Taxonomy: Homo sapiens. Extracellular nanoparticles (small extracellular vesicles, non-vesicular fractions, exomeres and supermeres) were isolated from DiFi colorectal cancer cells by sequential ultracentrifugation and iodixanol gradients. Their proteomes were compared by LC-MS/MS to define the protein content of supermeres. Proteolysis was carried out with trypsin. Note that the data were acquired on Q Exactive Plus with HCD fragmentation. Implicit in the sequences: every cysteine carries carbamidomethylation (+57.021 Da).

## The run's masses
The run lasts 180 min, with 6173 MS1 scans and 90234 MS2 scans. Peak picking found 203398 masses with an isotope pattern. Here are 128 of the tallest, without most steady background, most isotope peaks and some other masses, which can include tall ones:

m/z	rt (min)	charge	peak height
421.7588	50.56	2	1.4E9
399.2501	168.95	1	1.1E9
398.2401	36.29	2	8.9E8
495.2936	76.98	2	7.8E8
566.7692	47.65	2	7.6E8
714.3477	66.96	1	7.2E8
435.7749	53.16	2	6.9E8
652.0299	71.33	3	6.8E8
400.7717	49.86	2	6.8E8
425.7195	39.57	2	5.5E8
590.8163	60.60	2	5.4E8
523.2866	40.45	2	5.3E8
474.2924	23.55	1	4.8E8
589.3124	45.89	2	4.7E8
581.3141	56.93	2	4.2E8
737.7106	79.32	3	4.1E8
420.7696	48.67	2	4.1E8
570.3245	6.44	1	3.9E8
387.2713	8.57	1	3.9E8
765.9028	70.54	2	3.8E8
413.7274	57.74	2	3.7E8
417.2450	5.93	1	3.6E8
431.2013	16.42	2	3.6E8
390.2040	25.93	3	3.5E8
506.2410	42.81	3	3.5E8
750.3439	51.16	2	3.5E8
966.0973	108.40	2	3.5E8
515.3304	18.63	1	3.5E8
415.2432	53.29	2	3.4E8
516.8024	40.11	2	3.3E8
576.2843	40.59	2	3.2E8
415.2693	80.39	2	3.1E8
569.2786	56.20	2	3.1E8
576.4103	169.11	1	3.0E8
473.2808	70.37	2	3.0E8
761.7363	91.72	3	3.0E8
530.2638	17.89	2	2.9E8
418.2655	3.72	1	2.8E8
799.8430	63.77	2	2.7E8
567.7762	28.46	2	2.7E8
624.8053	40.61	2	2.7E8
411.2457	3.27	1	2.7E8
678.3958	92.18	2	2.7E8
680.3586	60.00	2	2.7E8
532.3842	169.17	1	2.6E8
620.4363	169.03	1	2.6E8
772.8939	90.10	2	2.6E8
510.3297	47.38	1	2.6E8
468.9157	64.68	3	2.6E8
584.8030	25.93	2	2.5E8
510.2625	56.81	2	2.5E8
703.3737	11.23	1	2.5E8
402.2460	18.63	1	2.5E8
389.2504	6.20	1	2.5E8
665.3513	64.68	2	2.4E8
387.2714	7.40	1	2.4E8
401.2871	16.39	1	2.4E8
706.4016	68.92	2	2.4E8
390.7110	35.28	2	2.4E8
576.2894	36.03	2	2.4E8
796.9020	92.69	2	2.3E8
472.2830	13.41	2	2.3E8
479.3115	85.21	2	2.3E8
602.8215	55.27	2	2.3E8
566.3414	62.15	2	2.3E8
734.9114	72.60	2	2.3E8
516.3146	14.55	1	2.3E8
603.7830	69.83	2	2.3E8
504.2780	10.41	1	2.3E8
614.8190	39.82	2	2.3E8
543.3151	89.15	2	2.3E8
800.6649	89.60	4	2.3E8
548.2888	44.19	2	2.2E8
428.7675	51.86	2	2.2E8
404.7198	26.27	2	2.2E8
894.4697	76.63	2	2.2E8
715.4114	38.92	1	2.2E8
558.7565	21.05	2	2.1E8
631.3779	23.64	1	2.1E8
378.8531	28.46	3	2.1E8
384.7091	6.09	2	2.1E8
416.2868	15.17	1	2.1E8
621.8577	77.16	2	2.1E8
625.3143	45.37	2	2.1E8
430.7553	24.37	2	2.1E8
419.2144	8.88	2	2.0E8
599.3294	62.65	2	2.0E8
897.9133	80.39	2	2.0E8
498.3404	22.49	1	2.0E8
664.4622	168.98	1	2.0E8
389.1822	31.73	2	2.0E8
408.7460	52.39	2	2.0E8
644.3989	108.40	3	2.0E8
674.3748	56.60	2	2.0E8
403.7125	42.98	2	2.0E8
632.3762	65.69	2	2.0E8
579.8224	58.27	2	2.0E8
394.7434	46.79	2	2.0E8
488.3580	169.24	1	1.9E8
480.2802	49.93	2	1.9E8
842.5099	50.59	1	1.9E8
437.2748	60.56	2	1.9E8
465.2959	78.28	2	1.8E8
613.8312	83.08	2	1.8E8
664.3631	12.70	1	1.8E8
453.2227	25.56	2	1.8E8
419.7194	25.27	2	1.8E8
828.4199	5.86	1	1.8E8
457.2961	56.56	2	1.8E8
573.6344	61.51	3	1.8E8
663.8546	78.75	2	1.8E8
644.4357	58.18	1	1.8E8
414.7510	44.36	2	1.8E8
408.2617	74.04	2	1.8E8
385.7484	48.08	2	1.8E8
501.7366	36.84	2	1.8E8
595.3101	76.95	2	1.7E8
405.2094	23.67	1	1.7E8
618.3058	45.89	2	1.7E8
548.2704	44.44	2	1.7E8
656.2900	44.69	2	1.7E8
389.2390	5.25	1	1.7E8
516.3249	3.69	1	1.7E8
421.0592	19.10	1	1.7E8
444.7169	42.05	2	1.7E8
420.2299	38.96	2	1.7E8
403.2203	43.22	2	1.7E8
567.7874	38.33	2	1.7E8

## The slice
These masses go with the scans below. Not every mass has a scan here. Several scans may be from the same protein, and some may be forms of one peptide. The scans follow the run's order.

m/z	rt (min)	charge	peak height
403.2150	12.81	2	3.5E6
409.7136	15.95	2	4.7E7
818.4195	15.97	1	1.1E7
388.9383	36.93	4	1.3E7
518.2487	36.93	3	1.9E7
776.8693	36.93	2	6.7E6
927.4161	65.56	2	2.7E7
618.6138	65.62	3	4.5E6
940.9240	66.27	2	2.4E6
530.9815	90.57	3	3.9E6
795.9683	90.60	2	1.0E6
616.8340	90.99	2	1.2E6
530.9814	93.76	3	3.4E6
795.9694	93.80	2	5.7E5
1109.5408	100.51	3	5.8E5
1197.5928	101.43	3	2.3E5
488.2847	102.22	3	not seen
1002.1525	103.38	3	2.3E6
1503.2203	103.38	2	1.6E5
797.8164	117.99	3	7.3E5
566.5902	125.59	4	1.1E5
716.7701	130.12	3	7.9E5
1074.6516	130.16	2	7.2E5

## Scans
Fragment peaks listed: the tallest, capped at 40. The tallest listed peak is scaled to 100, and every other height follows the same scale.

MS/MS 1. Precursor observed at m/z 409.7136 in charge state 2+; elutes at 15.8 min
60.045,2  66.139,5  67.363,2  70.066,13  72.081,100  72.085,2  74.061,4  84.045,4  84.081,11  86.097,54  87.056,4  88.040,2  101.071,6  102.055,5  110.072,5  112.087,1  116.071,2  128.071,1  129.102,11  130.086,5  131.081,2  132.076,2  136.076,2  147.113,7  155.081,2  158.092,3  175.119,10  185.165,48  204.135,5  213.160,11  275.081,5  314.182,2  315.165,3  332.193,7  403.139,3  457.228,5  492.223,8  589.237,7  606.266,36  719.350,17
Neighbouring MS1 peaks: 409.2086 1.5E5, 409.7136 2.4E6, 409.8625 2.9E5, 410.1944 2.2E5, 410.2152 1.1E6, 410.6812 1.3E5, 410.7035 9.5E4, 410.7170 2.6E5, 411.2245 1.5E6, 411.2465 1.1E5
Proposed peptides:
1. VLNCQGK | very strong, 99%
From: Proprotein convertase subtilisin/kexin type 9 (PCSK9, Q8NBP7)
Annotated peaks:
147.113	y1+
204.135	y2+
332.193	y3+
492.223	y4+
606.266	y5+
719.350	y6+
213.160	b2+
129.102	y1-H2O+
130.086	y1-NH3+
314.182	y3-H2O+
315.165	y3-NH3+
589.237	y5-NH3+
185.165	a2+
275.081	internal NC
403.139	internal NCQ
72.081	imm V
84.045	imm Q-NH3
84.081	imm K-NH3
86.097	imm L/I
87.056	imm N
101.071	imm Q

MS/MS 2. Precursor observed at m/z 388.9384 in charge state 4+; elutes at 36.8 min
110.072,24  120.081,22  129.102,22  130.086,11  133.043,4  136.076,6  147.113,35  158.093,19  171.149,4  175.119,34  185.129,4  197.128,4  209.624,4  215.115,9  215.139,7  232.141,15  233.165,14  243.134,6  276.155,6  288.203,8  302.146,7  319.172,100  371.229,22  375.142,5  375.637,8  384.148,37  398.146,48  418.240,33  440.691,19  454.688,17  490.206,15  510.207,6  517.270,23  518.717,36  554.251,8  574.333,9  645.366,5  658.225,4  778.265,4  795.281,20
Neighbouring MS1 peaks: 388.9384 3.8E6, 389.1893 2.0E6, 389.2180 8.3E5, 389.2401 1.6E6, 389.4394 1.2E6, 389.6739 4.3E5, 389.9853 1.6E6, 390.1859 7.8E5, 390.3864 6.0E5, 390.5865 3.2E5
Proposed peptides:
1. CDSHGTHLAGVVSGR | very strong, 99%
From: Proprotein convertase subtilisin/kexin type 9 (PCSK9, Q8NBP7)
Annotated peaks:
175.119	y1+
232.141	y2+
319.172	y3+
418.240	y4+
209.624	y4++
574.333	y6+
645.366	y7+
658.225	b6+
795.281	b7+
398.146	b7++
454.688	b8++
490.206	b9++
518.717	b10++
158.093	y1-NH3+
215.115	y2-NH3+
302.146	y3-NH3+
133.043	a1+
185.129	internal LA
110.072	imm H

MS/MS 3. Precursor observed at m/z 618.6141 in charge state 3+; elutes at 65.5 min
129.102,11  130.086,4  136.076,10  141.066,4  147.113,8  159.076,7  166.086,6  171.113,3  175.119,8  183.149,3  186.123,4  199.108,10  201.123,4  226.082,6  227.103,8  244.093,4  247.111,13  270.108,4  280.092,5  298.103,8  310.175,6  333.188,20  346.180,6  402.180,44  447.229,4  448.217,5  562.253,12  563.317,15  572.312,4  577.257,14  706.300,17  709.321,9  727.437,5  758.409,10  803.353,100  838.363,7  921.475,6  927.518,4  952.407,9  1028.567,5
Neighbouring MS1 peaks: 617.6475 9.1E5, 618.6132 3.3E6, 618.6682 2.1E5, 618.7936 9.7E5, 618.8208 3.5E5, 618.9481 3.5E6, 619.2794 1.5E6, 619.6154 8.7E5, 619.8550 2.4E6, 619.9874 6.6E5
Proposed peptides:
1. VM[+15.9949]VTDFENVPEEDGTR | very strong, 99%
From: Proprotein convertase subtilisin/kexin type 9 (PCSK9, Q8NBP7)
Annotated peaks:
175.119	y1+
333.188	y3+
448.217	y4+
577.257	y5+
706.300	y6+
803.353	y7+
402.180	y7++
247.111	b2+
346.180	b3+
447.229	b4+
562.253	b5+
709.321	b6+
838.363	b7+
952.407	b8+
141.066	internal GT-H2O
159.076	internal GT
199.108	internal PE-CO
201.123	internal VT
226.082	internal EN-H2O
227.103	internal PE
244.093	internal EN

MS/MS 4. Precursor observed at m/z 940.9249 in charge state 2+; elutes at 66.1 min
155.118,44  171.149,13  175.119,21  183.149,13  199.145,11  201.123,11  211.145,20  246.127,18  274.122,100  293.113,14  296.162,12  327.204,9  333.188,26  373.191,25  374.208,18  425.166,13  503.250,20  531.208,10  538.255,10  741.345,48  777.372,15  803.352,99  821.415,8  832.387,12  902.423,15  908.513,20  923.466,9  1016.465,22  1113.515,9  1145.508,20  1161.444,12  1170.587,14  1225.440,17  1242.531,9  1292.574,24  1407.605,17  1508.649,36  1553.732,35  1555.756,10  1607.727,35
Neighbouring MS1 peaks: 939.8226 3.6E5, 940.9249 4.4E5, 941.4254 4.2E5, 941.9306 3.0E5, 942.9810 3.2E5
Compared with scan 3, this peptide measures about 27.01 Da heavier. Shared peaks include that scan's y1+, y3+ and y7+. Shifted by that mass: that scan's b2+ to 274.122, b3+ to 373.191.
Proposed peptides:
1. [+43.0058]-VMVTDFENVPEEDGTR | moderate, 80%
From: Proprotein convertase subtilisin/kexin type 9 (PCSK9, Q8NBP7), if the peptide is right
Annotated peaks:
175.119	y1+
333.188	y3+
803.352	y7+
902.423	y8+
1016.465	y9+
1145.508	y10+
1292.574	y11+
1407.605	y12+
1508.649	y13+
1607.727	y14+
274.122	b2+
373.191	b3+
246.127	a2+
201.123	internal VT

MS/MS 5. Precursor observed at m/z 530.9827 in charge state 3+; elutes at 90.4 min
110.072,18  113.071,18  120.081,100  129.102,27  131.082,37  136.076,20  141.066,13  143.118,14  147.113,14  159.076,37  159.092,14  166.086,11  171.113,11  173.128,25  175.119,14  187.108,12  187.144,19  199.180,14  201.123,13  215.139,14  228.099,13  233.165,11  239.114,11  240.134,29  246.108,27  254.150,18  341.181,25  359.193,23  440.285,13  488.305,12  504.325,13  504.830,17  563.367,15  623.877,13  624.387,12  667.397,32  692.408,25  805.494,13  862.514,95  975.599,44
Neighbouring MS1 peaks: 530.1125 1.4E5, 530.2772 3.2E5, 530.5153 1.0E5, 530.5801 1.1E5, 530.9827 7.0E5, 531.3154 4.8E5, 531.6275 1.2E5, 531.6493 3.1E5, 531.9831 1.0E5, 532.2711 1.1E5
Proposed peptides:
1. GTVSGTLIGLEFIRK | very strong, 99%
From: Proprotein convertase subtilisin/kexin type 9 (PCSK9, Q8NBP7)
Annotated peaks:
147.113	y1+
563.367	y4+
692.408	y5+
805.494	y6+
862.514	y7+
975.599	y8+
488.305	y8++
623.877	y11++
667.397	y12++
159.076	b2+
129.102	y1-H2O+
141.066	b2-H2O+
240.134	b3-H2O+
131.082	a2+
143.118	internal IG-CO
171.113	internal IG
173.128	internal TV-CO
187.108	internal VS
187.144	internal TL-CO
201.123	internal TV
215.139	internal TL
228.099	internal SGT-H2O
246.108	internal SGT
359.193	internal SGTL
120.081	imm F

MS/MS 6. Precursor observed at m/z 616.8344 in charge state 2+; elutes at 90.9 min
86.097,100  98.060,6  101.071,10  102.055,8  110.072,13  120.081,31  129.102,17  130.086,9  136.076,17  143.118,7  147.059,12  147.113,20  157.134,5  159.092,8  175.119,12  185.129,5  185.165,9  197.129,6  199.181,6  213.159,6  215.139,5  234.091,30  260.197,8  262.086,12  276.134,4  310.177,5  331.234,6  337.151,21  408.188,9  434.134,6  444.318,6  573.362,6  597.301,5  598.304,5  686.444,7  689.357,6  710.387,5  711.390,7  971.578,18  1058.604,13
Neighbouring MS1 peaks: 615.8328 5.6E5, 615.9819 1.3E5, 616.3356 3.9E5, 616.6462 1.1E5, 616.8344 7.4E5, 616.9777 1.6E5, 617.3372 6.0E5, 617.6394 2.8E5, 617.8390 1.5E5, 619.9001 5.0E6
Proposed peptides:
1. [+43.0058]-MSGDLLELALK | strong, 85%
From: Proprotein convertase subtilisin/kexin type 9 (PCSK9, Q8NBP7)
Annotated peaks:
147.113	y1+
260.197	y2+
331.234	y3+
444.318	y4+
573.362	y5+
686.444	y6+
971.578	y9+
1058.604	y10+
262.086	b2+
434.134	b4+
129.102	y1-H2O+
130.086	y1-NH3+
147.059	a1+
234.091	a2+
157.134	internal LA-CO
185.129	internal LA
86.097	imm L/I
102.055	imm E

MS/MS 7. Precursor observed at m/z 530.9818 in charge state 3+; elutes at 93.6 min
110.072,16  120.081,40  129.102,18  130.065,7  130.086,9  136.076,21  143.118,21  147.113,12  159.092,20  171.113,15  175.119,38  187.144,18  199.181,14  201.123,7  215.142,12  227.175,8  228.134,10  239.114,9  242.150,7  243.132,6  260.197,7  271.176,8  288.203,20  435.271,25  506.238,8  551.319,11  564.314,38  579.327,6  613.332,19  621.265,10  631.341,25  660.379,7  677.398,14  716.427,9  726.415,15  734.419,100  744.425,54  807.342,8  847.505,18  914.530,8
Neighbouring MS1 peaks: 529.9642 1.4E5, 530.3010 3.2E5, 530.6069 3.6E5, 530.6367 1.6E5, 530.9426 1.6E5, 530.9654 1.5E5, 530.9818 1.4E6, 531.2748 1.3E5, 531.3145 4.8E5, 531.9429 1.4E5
Proposed peptides:
1. KGTVSGTLIGLEFIR | very strong, 99%
From: Proprotein convertase subtilisin/kexin type 9 (PCSK9, Q8NBP7)
Annotated peaks:
175.119	y1+
288.203	y2+
435.271	y3+
564.314	y4+
677.398	y5+
734.419	y6+
847.505	y7+
631.341	b7+
744.425	b8+
914.530	b10+
271.176	y2-NH3+
551.319	y10-NH3++
228.134	b5-H2O++
613.332	b7-H2O+
726.415	b8-H2O+
716.427	a8+
143.118	internal IG-CO
171.113	internal IG
199.181	internal LI-CO
201.123	internal TV
227.175	internal LI
243.132	internal LE
120.081	imm F

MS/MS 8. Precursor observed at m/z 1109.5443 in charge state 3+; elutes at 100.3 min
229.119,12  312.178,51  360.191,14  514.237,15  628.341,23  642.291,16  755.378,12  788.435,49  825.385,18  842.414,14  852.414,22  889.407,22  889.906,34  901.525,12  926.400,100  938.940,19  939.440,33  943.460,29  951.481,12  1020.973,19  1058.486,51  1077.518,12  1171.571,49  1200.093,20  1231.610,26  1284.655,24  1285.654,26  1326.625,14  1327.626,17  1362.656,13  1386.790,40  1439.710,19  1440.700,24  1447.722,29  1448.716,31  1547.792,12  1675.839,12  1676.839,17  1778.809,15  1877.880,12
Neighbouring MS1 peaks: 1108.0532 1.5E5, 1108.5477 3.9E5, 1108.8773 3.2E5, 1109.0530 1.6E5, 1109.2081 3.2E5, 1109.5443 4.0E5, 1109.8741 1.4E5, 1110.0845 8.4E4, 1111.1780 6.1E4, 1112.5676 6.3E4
Proposed peptides:
1. YRADEYQPPDGGSLVEVYLLDTSIQSDHR isolated at M+3 | strong, 90%
From: Proprotein convertase subtilisin/kexin type 9 (PCSK9, Q8NBP7)
Annotated peaks:
312.178	y2+
514.237	y4+
642.291	y5+
755.378	y6+
842.414	y7+
943.460	y8+
1058.486	y9+
1171.571	y10+
1284.655	y11+
1447.722	y12+
1675.839	y14+
926.400	b7+
889.407	b16++
938.940	b17++
825.385	y7-NH3+
229.119	internal VE
889.906	b16++ M+1
939.440	b17++ M+1
1285.654	y11+ M+1
1448.716	y12+ M+1
1676.839	y14+ M+1

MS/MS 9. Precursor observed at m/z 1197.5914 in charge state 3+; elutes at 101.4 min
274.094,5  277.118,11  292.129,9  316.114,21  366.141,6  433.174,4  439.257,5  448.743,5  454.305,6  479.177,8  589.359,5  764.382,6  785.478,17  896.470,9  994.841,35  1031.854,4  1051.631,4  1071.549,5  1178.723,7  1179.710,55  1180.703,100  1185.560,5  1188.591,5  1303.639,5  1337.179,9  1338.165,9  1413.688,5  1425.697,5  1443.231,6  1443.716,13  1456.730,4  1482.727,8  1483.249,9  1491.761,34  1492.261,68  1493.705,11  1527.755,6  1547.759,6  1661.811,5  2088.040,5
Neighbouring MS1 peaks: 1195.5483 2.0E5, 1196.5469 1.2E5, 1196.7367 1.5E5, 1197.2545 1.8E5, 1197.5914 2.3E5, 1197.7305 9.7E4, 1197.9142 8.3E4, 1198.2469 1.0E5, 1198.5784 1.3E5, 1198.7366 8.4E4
Proposed peptides:
1. ADEYQPPDGGSLVEVYLLDTSIQSDHREIEGR isolated at M+2 | strong, 85%
From: Proprotein convertase subtilisin/kexin type 9 (PCSK9, Q8NBP7)
Annotated peaks:
896.470	y7+
448.743	y7++
1527.755	y13+
764.382	y13++
1337.179	y24++
1443.231	y26++
1491.761	y27++
316.114	b3+
479.177	b4+
1493.705	b27++
1482.727	y27-H2O++
1483.249	y27-NH3++
1492.261	y27++ M+1

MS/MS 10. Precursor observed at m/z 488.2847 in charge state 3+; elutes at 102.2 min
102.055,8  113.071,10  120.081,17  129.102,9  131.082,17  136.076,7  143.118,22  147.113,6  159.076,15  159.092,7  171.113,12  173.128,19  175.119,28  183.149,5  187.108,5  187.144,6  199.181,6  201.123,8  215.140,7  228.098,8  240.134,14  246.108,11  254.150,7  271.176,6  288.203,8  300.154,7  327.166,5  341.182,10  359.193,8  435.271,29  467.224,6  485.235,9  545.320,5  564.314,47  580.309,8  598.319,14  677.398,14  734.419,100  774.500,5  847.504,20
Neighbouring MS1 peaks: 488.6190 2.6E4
Compared with scan 7, the neutral mass is about 128.09 Da lighter. Recurring here: that scan's y1+, y2+, y3+, y4+, y5+, y6+ and y7+.
Proposed peptides:
1. GTVSGTLIGLEFIR | very strong, 99%
From: Proprotein convertase subtilisin/kexin type 9 (PCSK9, Q8NBP7)
Annotated peaks:
175.119	y1+
288.203	y2+
435.271	y3+
564.314	y4+
677.398	y5+
734.419	y6+
847.504	y7+
159.076	b2+
271.176	y2-NH3+
240.134	b3-H2O+
327.166	b4-H2O+
485.235	b6-H2O+
598.319	b7-H2O+
131.082	a2+
143.118	internal IG-CO
171.113	internal IG
173.128	internal TV-CO
187.108	internal VS
187.144	internal TL-CO
201.123	internal TV
215.140	internal TL
228.098	internal SGT-H2O
246.108	internal SGT
300.154	internal GLE
359.193	internal SGTL
102.055	imm E
120.081	imm F

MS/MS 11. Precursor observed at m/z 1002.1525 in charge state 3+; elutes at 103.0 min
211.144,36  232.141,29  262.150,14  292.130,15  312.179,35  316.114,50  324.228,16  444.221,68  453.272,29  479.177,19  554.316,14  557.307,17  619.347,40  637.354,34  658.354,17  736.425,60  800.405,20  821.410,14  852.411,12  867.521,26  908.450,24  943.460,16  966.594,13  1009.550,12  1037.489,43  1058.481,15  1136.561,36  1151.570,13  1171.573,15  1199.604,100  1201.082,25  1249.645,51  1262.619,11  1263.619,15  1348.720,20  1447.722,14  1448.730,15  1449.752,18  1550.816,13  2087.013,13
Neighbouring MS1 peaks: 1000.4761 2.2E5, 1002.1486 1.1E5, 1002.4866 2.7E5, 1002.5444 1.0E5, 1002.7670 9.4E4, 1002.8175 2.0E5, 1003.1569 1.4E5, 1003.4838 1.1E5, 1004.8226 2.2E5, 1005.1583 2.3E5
Proposed peptides:
1. ADEYQPPDGGSLVEVYLLDTSIQSDHR | strong, 90%
From: Proprotein convertase subtilisin/kexin type 9 (PCSK9, Q8NBP7)
Annotated peaks:
312.179	y2+
943.460	y8+
1058.481	y9+
1171.573	y10+
1447.722	y12+
1199.604	y22++
1263.619	y23++
316.114	b3+
479.177	b4+
1448.730	y12+ M+1

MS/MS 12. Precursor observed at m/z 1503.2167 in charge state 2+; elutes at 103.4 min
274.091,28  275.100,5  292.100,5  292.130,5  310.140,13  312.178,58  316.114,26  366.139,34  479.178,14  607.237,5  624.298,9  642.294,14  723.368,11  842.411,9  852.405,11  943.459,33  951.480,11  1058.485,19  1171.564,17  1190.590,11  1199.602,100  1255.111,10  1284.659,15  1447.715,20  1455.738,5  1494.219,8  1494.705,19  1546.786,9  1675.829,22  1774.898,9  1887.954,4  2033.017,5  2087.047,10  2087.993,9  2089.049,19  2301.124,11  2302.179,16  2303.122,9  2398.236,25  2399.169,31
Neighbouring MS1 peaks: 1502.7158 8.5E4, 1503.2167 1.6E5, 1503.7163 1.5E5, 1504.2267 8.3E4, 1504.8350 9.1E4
Proposed peptides:
1. ADEYQPPDGGSLVEVYLLDTSIQSDHR isolated at M+1 | very strong, 99%
From: Proprotein convertase subtilisin/kexin type 9 (PCSK9, Q8NBP7)
Annotated peaks:
312.178	y2+
642.294	y5+
842.411	y7+
943.459	y8+
1058.485	y9+
1171.564	y10+
1284.659	y11+
1447.715	y12+
1546.786	y13+
1675.829	y14+
1774.898	y15+
2089.049	y19+
2301.124	y21+
1199.602	y22++
316.114	b3+
479.178	b4+
607.237	b5+
1190.590	y22-H2O++
1255.111	y23-NH3++
1494.219	precursor-NH3++
292.130	internal YQ
310.140	internal PPD

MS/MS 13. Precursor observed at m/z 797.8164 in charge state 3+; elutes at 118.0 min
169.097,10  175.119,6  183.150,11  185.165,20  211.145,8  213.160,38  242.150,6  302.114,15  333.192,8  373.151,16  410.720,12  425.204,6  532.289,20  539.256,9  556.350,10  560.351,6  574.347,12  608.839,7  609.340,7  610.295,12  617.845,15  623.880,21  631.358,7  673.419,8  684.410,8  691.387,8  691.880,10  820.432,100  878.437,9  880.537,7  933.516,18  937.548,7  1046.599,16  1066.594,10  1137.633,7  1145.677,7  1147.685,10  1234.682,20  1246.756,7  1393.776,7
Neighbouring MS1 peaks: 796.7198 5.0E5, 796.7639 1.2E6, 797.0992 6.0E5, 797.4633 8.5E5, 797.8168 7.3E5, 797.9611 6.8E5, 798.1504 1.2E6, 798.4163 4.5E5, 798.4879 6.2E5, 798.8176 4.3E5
Proposed peptides:
1. KSQLVQPVGPLVVLLPLAGGYSR | very strong, 99%
From: Proprotein convertase subtilisin/kexin type 9 (PCSK9, Q8NBP7)
Annotated peaks:
175.119	y1+
539.256	y5+
610.295	y6+
820.432	y8+
410.720	y8++
933.516	y9+
1046.599	y10+
1145.677	y11+
556.350	b5+
684.410	b6+
937.548	b9+
1147.685	b11+
574.347	b11++
1246.756	b12+
623.880	b12++
673.419	b13++
183.150	internal PL-CO
185.165	internal LV-CO
211.145	internal PL
213.160	internal LV
242.150	internal QL

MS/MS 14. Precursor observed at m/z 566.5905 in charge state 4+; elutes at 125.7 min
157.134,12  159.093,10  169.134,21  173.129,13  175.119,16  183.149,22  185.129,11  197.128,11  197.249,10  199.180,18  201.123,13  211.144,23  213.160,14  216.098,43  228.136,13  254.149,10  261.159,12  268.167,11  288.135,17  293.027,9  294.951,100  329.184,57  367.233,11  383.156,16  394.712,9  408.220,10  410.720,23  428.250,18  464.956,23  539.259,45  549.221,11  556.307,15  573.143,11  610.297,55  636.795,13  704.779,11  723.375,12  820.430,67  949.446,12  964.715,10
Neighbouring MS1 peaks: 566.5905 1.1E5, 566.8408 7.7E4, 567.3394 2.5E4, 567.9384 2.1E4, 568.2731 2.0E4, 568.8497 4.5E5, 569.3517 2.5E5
Relative to scan 13, the neutral mass is about 128.09 Da lighter. Shared peaks include that scan's y1+, y5+, y6+, y8+ and y8++. Shifted by that mass: that scan's b5+ to 428.250 (b4+ here), b6+ to 556.307 (b5+ here).
Proposed peptides:
1. SQLVQPVGPLVVLLPLAGGYSR | strong, 90%
From: Proprotein convertase subtilisin/kexin type 9 (PCSK9, Q8NBP7)
Annotated peaks:
175.119	y1+
539.259	y5+
610.297	y6+
723.375	y7+
820.430	y8+
410.720	y8++
216.098	b2+
329.184	b3+
428.250	b4+
556.307	b5+
157.134	internal LA-CO
169.134	internal PV-CO
183.149	internal PL-CO
185.129	internal LA
197.128	internal PV
211.144	internal PL
213.160	internal LV
228.136	internal VQ
254.149	internal PVG
268.167	internal GPL
367.233	internal VGPL

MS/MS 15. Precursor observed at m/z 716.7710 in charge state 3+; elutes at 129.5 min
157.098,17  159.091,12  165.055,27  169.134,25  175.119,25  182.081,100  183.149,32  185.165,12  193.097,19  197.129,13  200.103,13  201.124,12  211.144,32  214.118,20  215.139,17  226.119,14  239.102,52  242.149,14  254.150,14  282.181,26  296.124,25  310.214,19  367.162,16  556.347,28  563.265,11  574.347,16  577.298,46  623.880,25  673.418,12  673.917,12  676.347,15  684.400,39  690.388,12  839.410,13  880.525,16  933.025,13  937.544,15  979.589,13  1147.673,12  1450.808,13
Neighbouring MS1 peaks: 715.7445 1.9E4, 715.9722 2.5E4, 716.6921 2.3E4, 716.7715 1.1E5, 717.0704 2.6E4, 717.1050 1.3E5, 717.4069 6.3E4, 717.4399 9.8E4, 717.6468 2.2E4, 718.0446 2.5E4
Compared with scan 13, the neutral mass is about 243.14 Da lighter. The peaks in common include scan 13's b5+, b6+, b9+, b11+, b11++, b12++ and b13++. Moved by the same mass: scan 13's y5+ to 296.124 (y3+ here), y6+ to 367.162 (y4+ here), y8+ to 577.298 (y6+ here), y9+ to 690.388 (y7+ here).
Proposed peptides:
1. KSQLVQPVGPLVVLLPLAGGY | very strong, 99%
From: Proprotein convertase subtilisin/kexin type 9 (PCSK9, Q8NBP7)
Annotated peaks:
182.081	y1+
239.102	y2+
296.124	y3+
367.162	y4+
577.298	y6+
690.388	y7+
556.347	b5+
684.400	b6+
880.525	b8+
937.544	b9+
1147.673	b11+
574.347	b11++
623.880	b12++
673.418	b13++
157.098	internal VG
169.134	internal PV-CO
183.149	internal PL-CO
197.129	internal PV
211.144	internal PL
226.119	internal QP
242.149	internal QL
254.150	internal PVG
282.181	internal PLA
310.214	internal PLV
673.917	b13++ M+1

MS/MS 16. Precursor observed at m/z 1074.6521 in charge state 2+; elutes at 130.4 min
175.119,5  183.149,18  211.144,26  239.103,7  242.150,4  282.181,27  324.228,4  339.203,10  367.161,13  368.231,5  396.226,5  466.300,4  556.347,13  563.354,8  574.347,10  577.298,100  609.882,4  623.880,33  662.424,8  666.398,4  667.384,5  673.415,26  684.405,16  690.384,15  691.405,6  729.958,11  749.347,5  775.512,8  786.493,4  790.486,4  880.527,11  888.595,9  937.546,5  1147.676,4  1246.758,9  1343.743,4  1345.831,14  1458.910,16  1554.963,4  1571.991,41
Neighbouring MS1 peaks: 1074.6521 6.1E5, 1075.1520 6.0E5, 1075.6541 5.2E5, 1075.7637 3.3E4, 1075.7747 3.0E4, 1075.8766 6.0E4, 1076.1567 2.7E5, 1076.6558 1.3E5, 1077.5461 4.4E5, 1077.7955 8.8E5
The same neutral mass as scan 15, in a different charge state. Shared peaks include that scan's b11+, b11++, b12++, b13++, y2+, y4+, y6+ and y7+.
Proposed peptides:
1. KSQLVQPVGPLVVLLPLAGGY | very strong, 99%
From: Proprotein convertase subtilisin/kexin type 9 (PCSK9, Q8NBP7)
Annotated peaks:
239.103	y2+
367.161	y4+
577.298	y6+
690.384	y7+
556.347	b5+
684.405	b6+
880.527	b8+
937.546	b9+
1147.676	b11+
574.347	b11++
1246.758	b12+
623.880	b12++
1345.831	b13+
673.415	b13++
1458.910	b14+
729.958	b14++
1571.991	b15+
786.493	b15++
666.398	b6-H2O+
667.384	b6-NH3+
1554.963	b15-NH3+
183.149	internal PL-CO
211.144	internal PL
242.150	internal QL
282.181	internal PLA
324.228	internal LLP
339.203	internal PLAG
396.226	internal PLAGG
563.354	internal PVGPLV

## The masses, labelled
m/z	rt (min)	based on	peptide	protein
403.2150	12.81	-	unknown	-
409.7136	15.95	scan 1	VLNCQGK	PCSK9
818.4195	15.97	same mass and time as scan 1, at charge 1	VLNCQGK	PCSK9
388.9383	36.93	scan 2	CDSHGTHLAGVVSGR	PCSK9
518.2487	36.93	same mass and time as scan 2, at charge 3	CDSHGTHLAGVVSGR	PCSK9
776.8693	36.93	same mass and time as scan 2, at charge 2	CDSHGTHLAGVVSGR	PCSK9
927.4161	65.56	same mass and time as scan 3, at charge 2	VM[+15.9949]VTDFENVPEEDGTR	PCSK9
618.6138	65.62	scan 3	VM[+15.9949]VTDFENVPEEDGTR	PCSK9
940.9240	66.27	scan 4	[+43.0058]-VMVTDFENVPEEDGTR (uncertain)	PCSK9, if the peptide is right
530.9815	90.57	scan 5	GTVSGTLIGLEFIRK	PCSK9
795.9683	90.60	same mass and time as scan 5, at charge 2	GTVSGTLIGLEFIRK	PCSK9
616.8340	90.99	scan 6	[+43.0058]-MSGDLLELALK	PCSK9
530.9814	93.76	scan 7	KGTVSGTLIGLEFIR	PCSK9
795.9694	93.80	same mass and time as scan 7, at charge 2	KGTVSGTLIGLEFIR	PCSK9
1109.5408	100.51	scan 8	YRADEYQPPDGGSLVEVYLLDTSIQSDHR isolated at M+3	PCSK9
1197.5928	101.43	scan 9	ADEYQPPDGGSLVEVYLLDTSIQSDHREIEGR isolated at M+2	PCSK9
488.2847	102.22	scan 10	GTVSGTLIGLEFIR	PCSK9
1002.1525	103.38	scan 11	ADEYQPPDGGSLVEVYLLDTSIQSDHR	PCSK9
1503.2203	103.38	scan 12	ADEYQPPDGGSLVEVYLLDTSIQSDHR isolated at M+1	PCSK9
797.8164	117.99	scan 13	KSQLVQPVGPLVVLLPLAGGYSR	PCSK9
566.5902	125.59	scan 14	SQLVQPVGPLVVLLPLAGGYSR	PCSK9
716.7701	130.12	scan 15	KSQLVQPVGPLVVLLPLAGGY	PCSK9
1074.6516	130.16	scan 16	KSQLVQPVGPLVVLLPLAGGY	PCSK9

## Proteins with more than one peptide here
- Scans 1, 2, 3, 5, 6, 7, 8, 9, 10, 11, 12, 13, 14, 15 and 16: 13 peptides of Proprotein convertase subtilisin/kexin type 9 (PCSK9, Q8NBP7). These scans cover residues 126-136, 166-215, 223-237 and 252-295 of its 692 residues. Scan 4 may belong here too.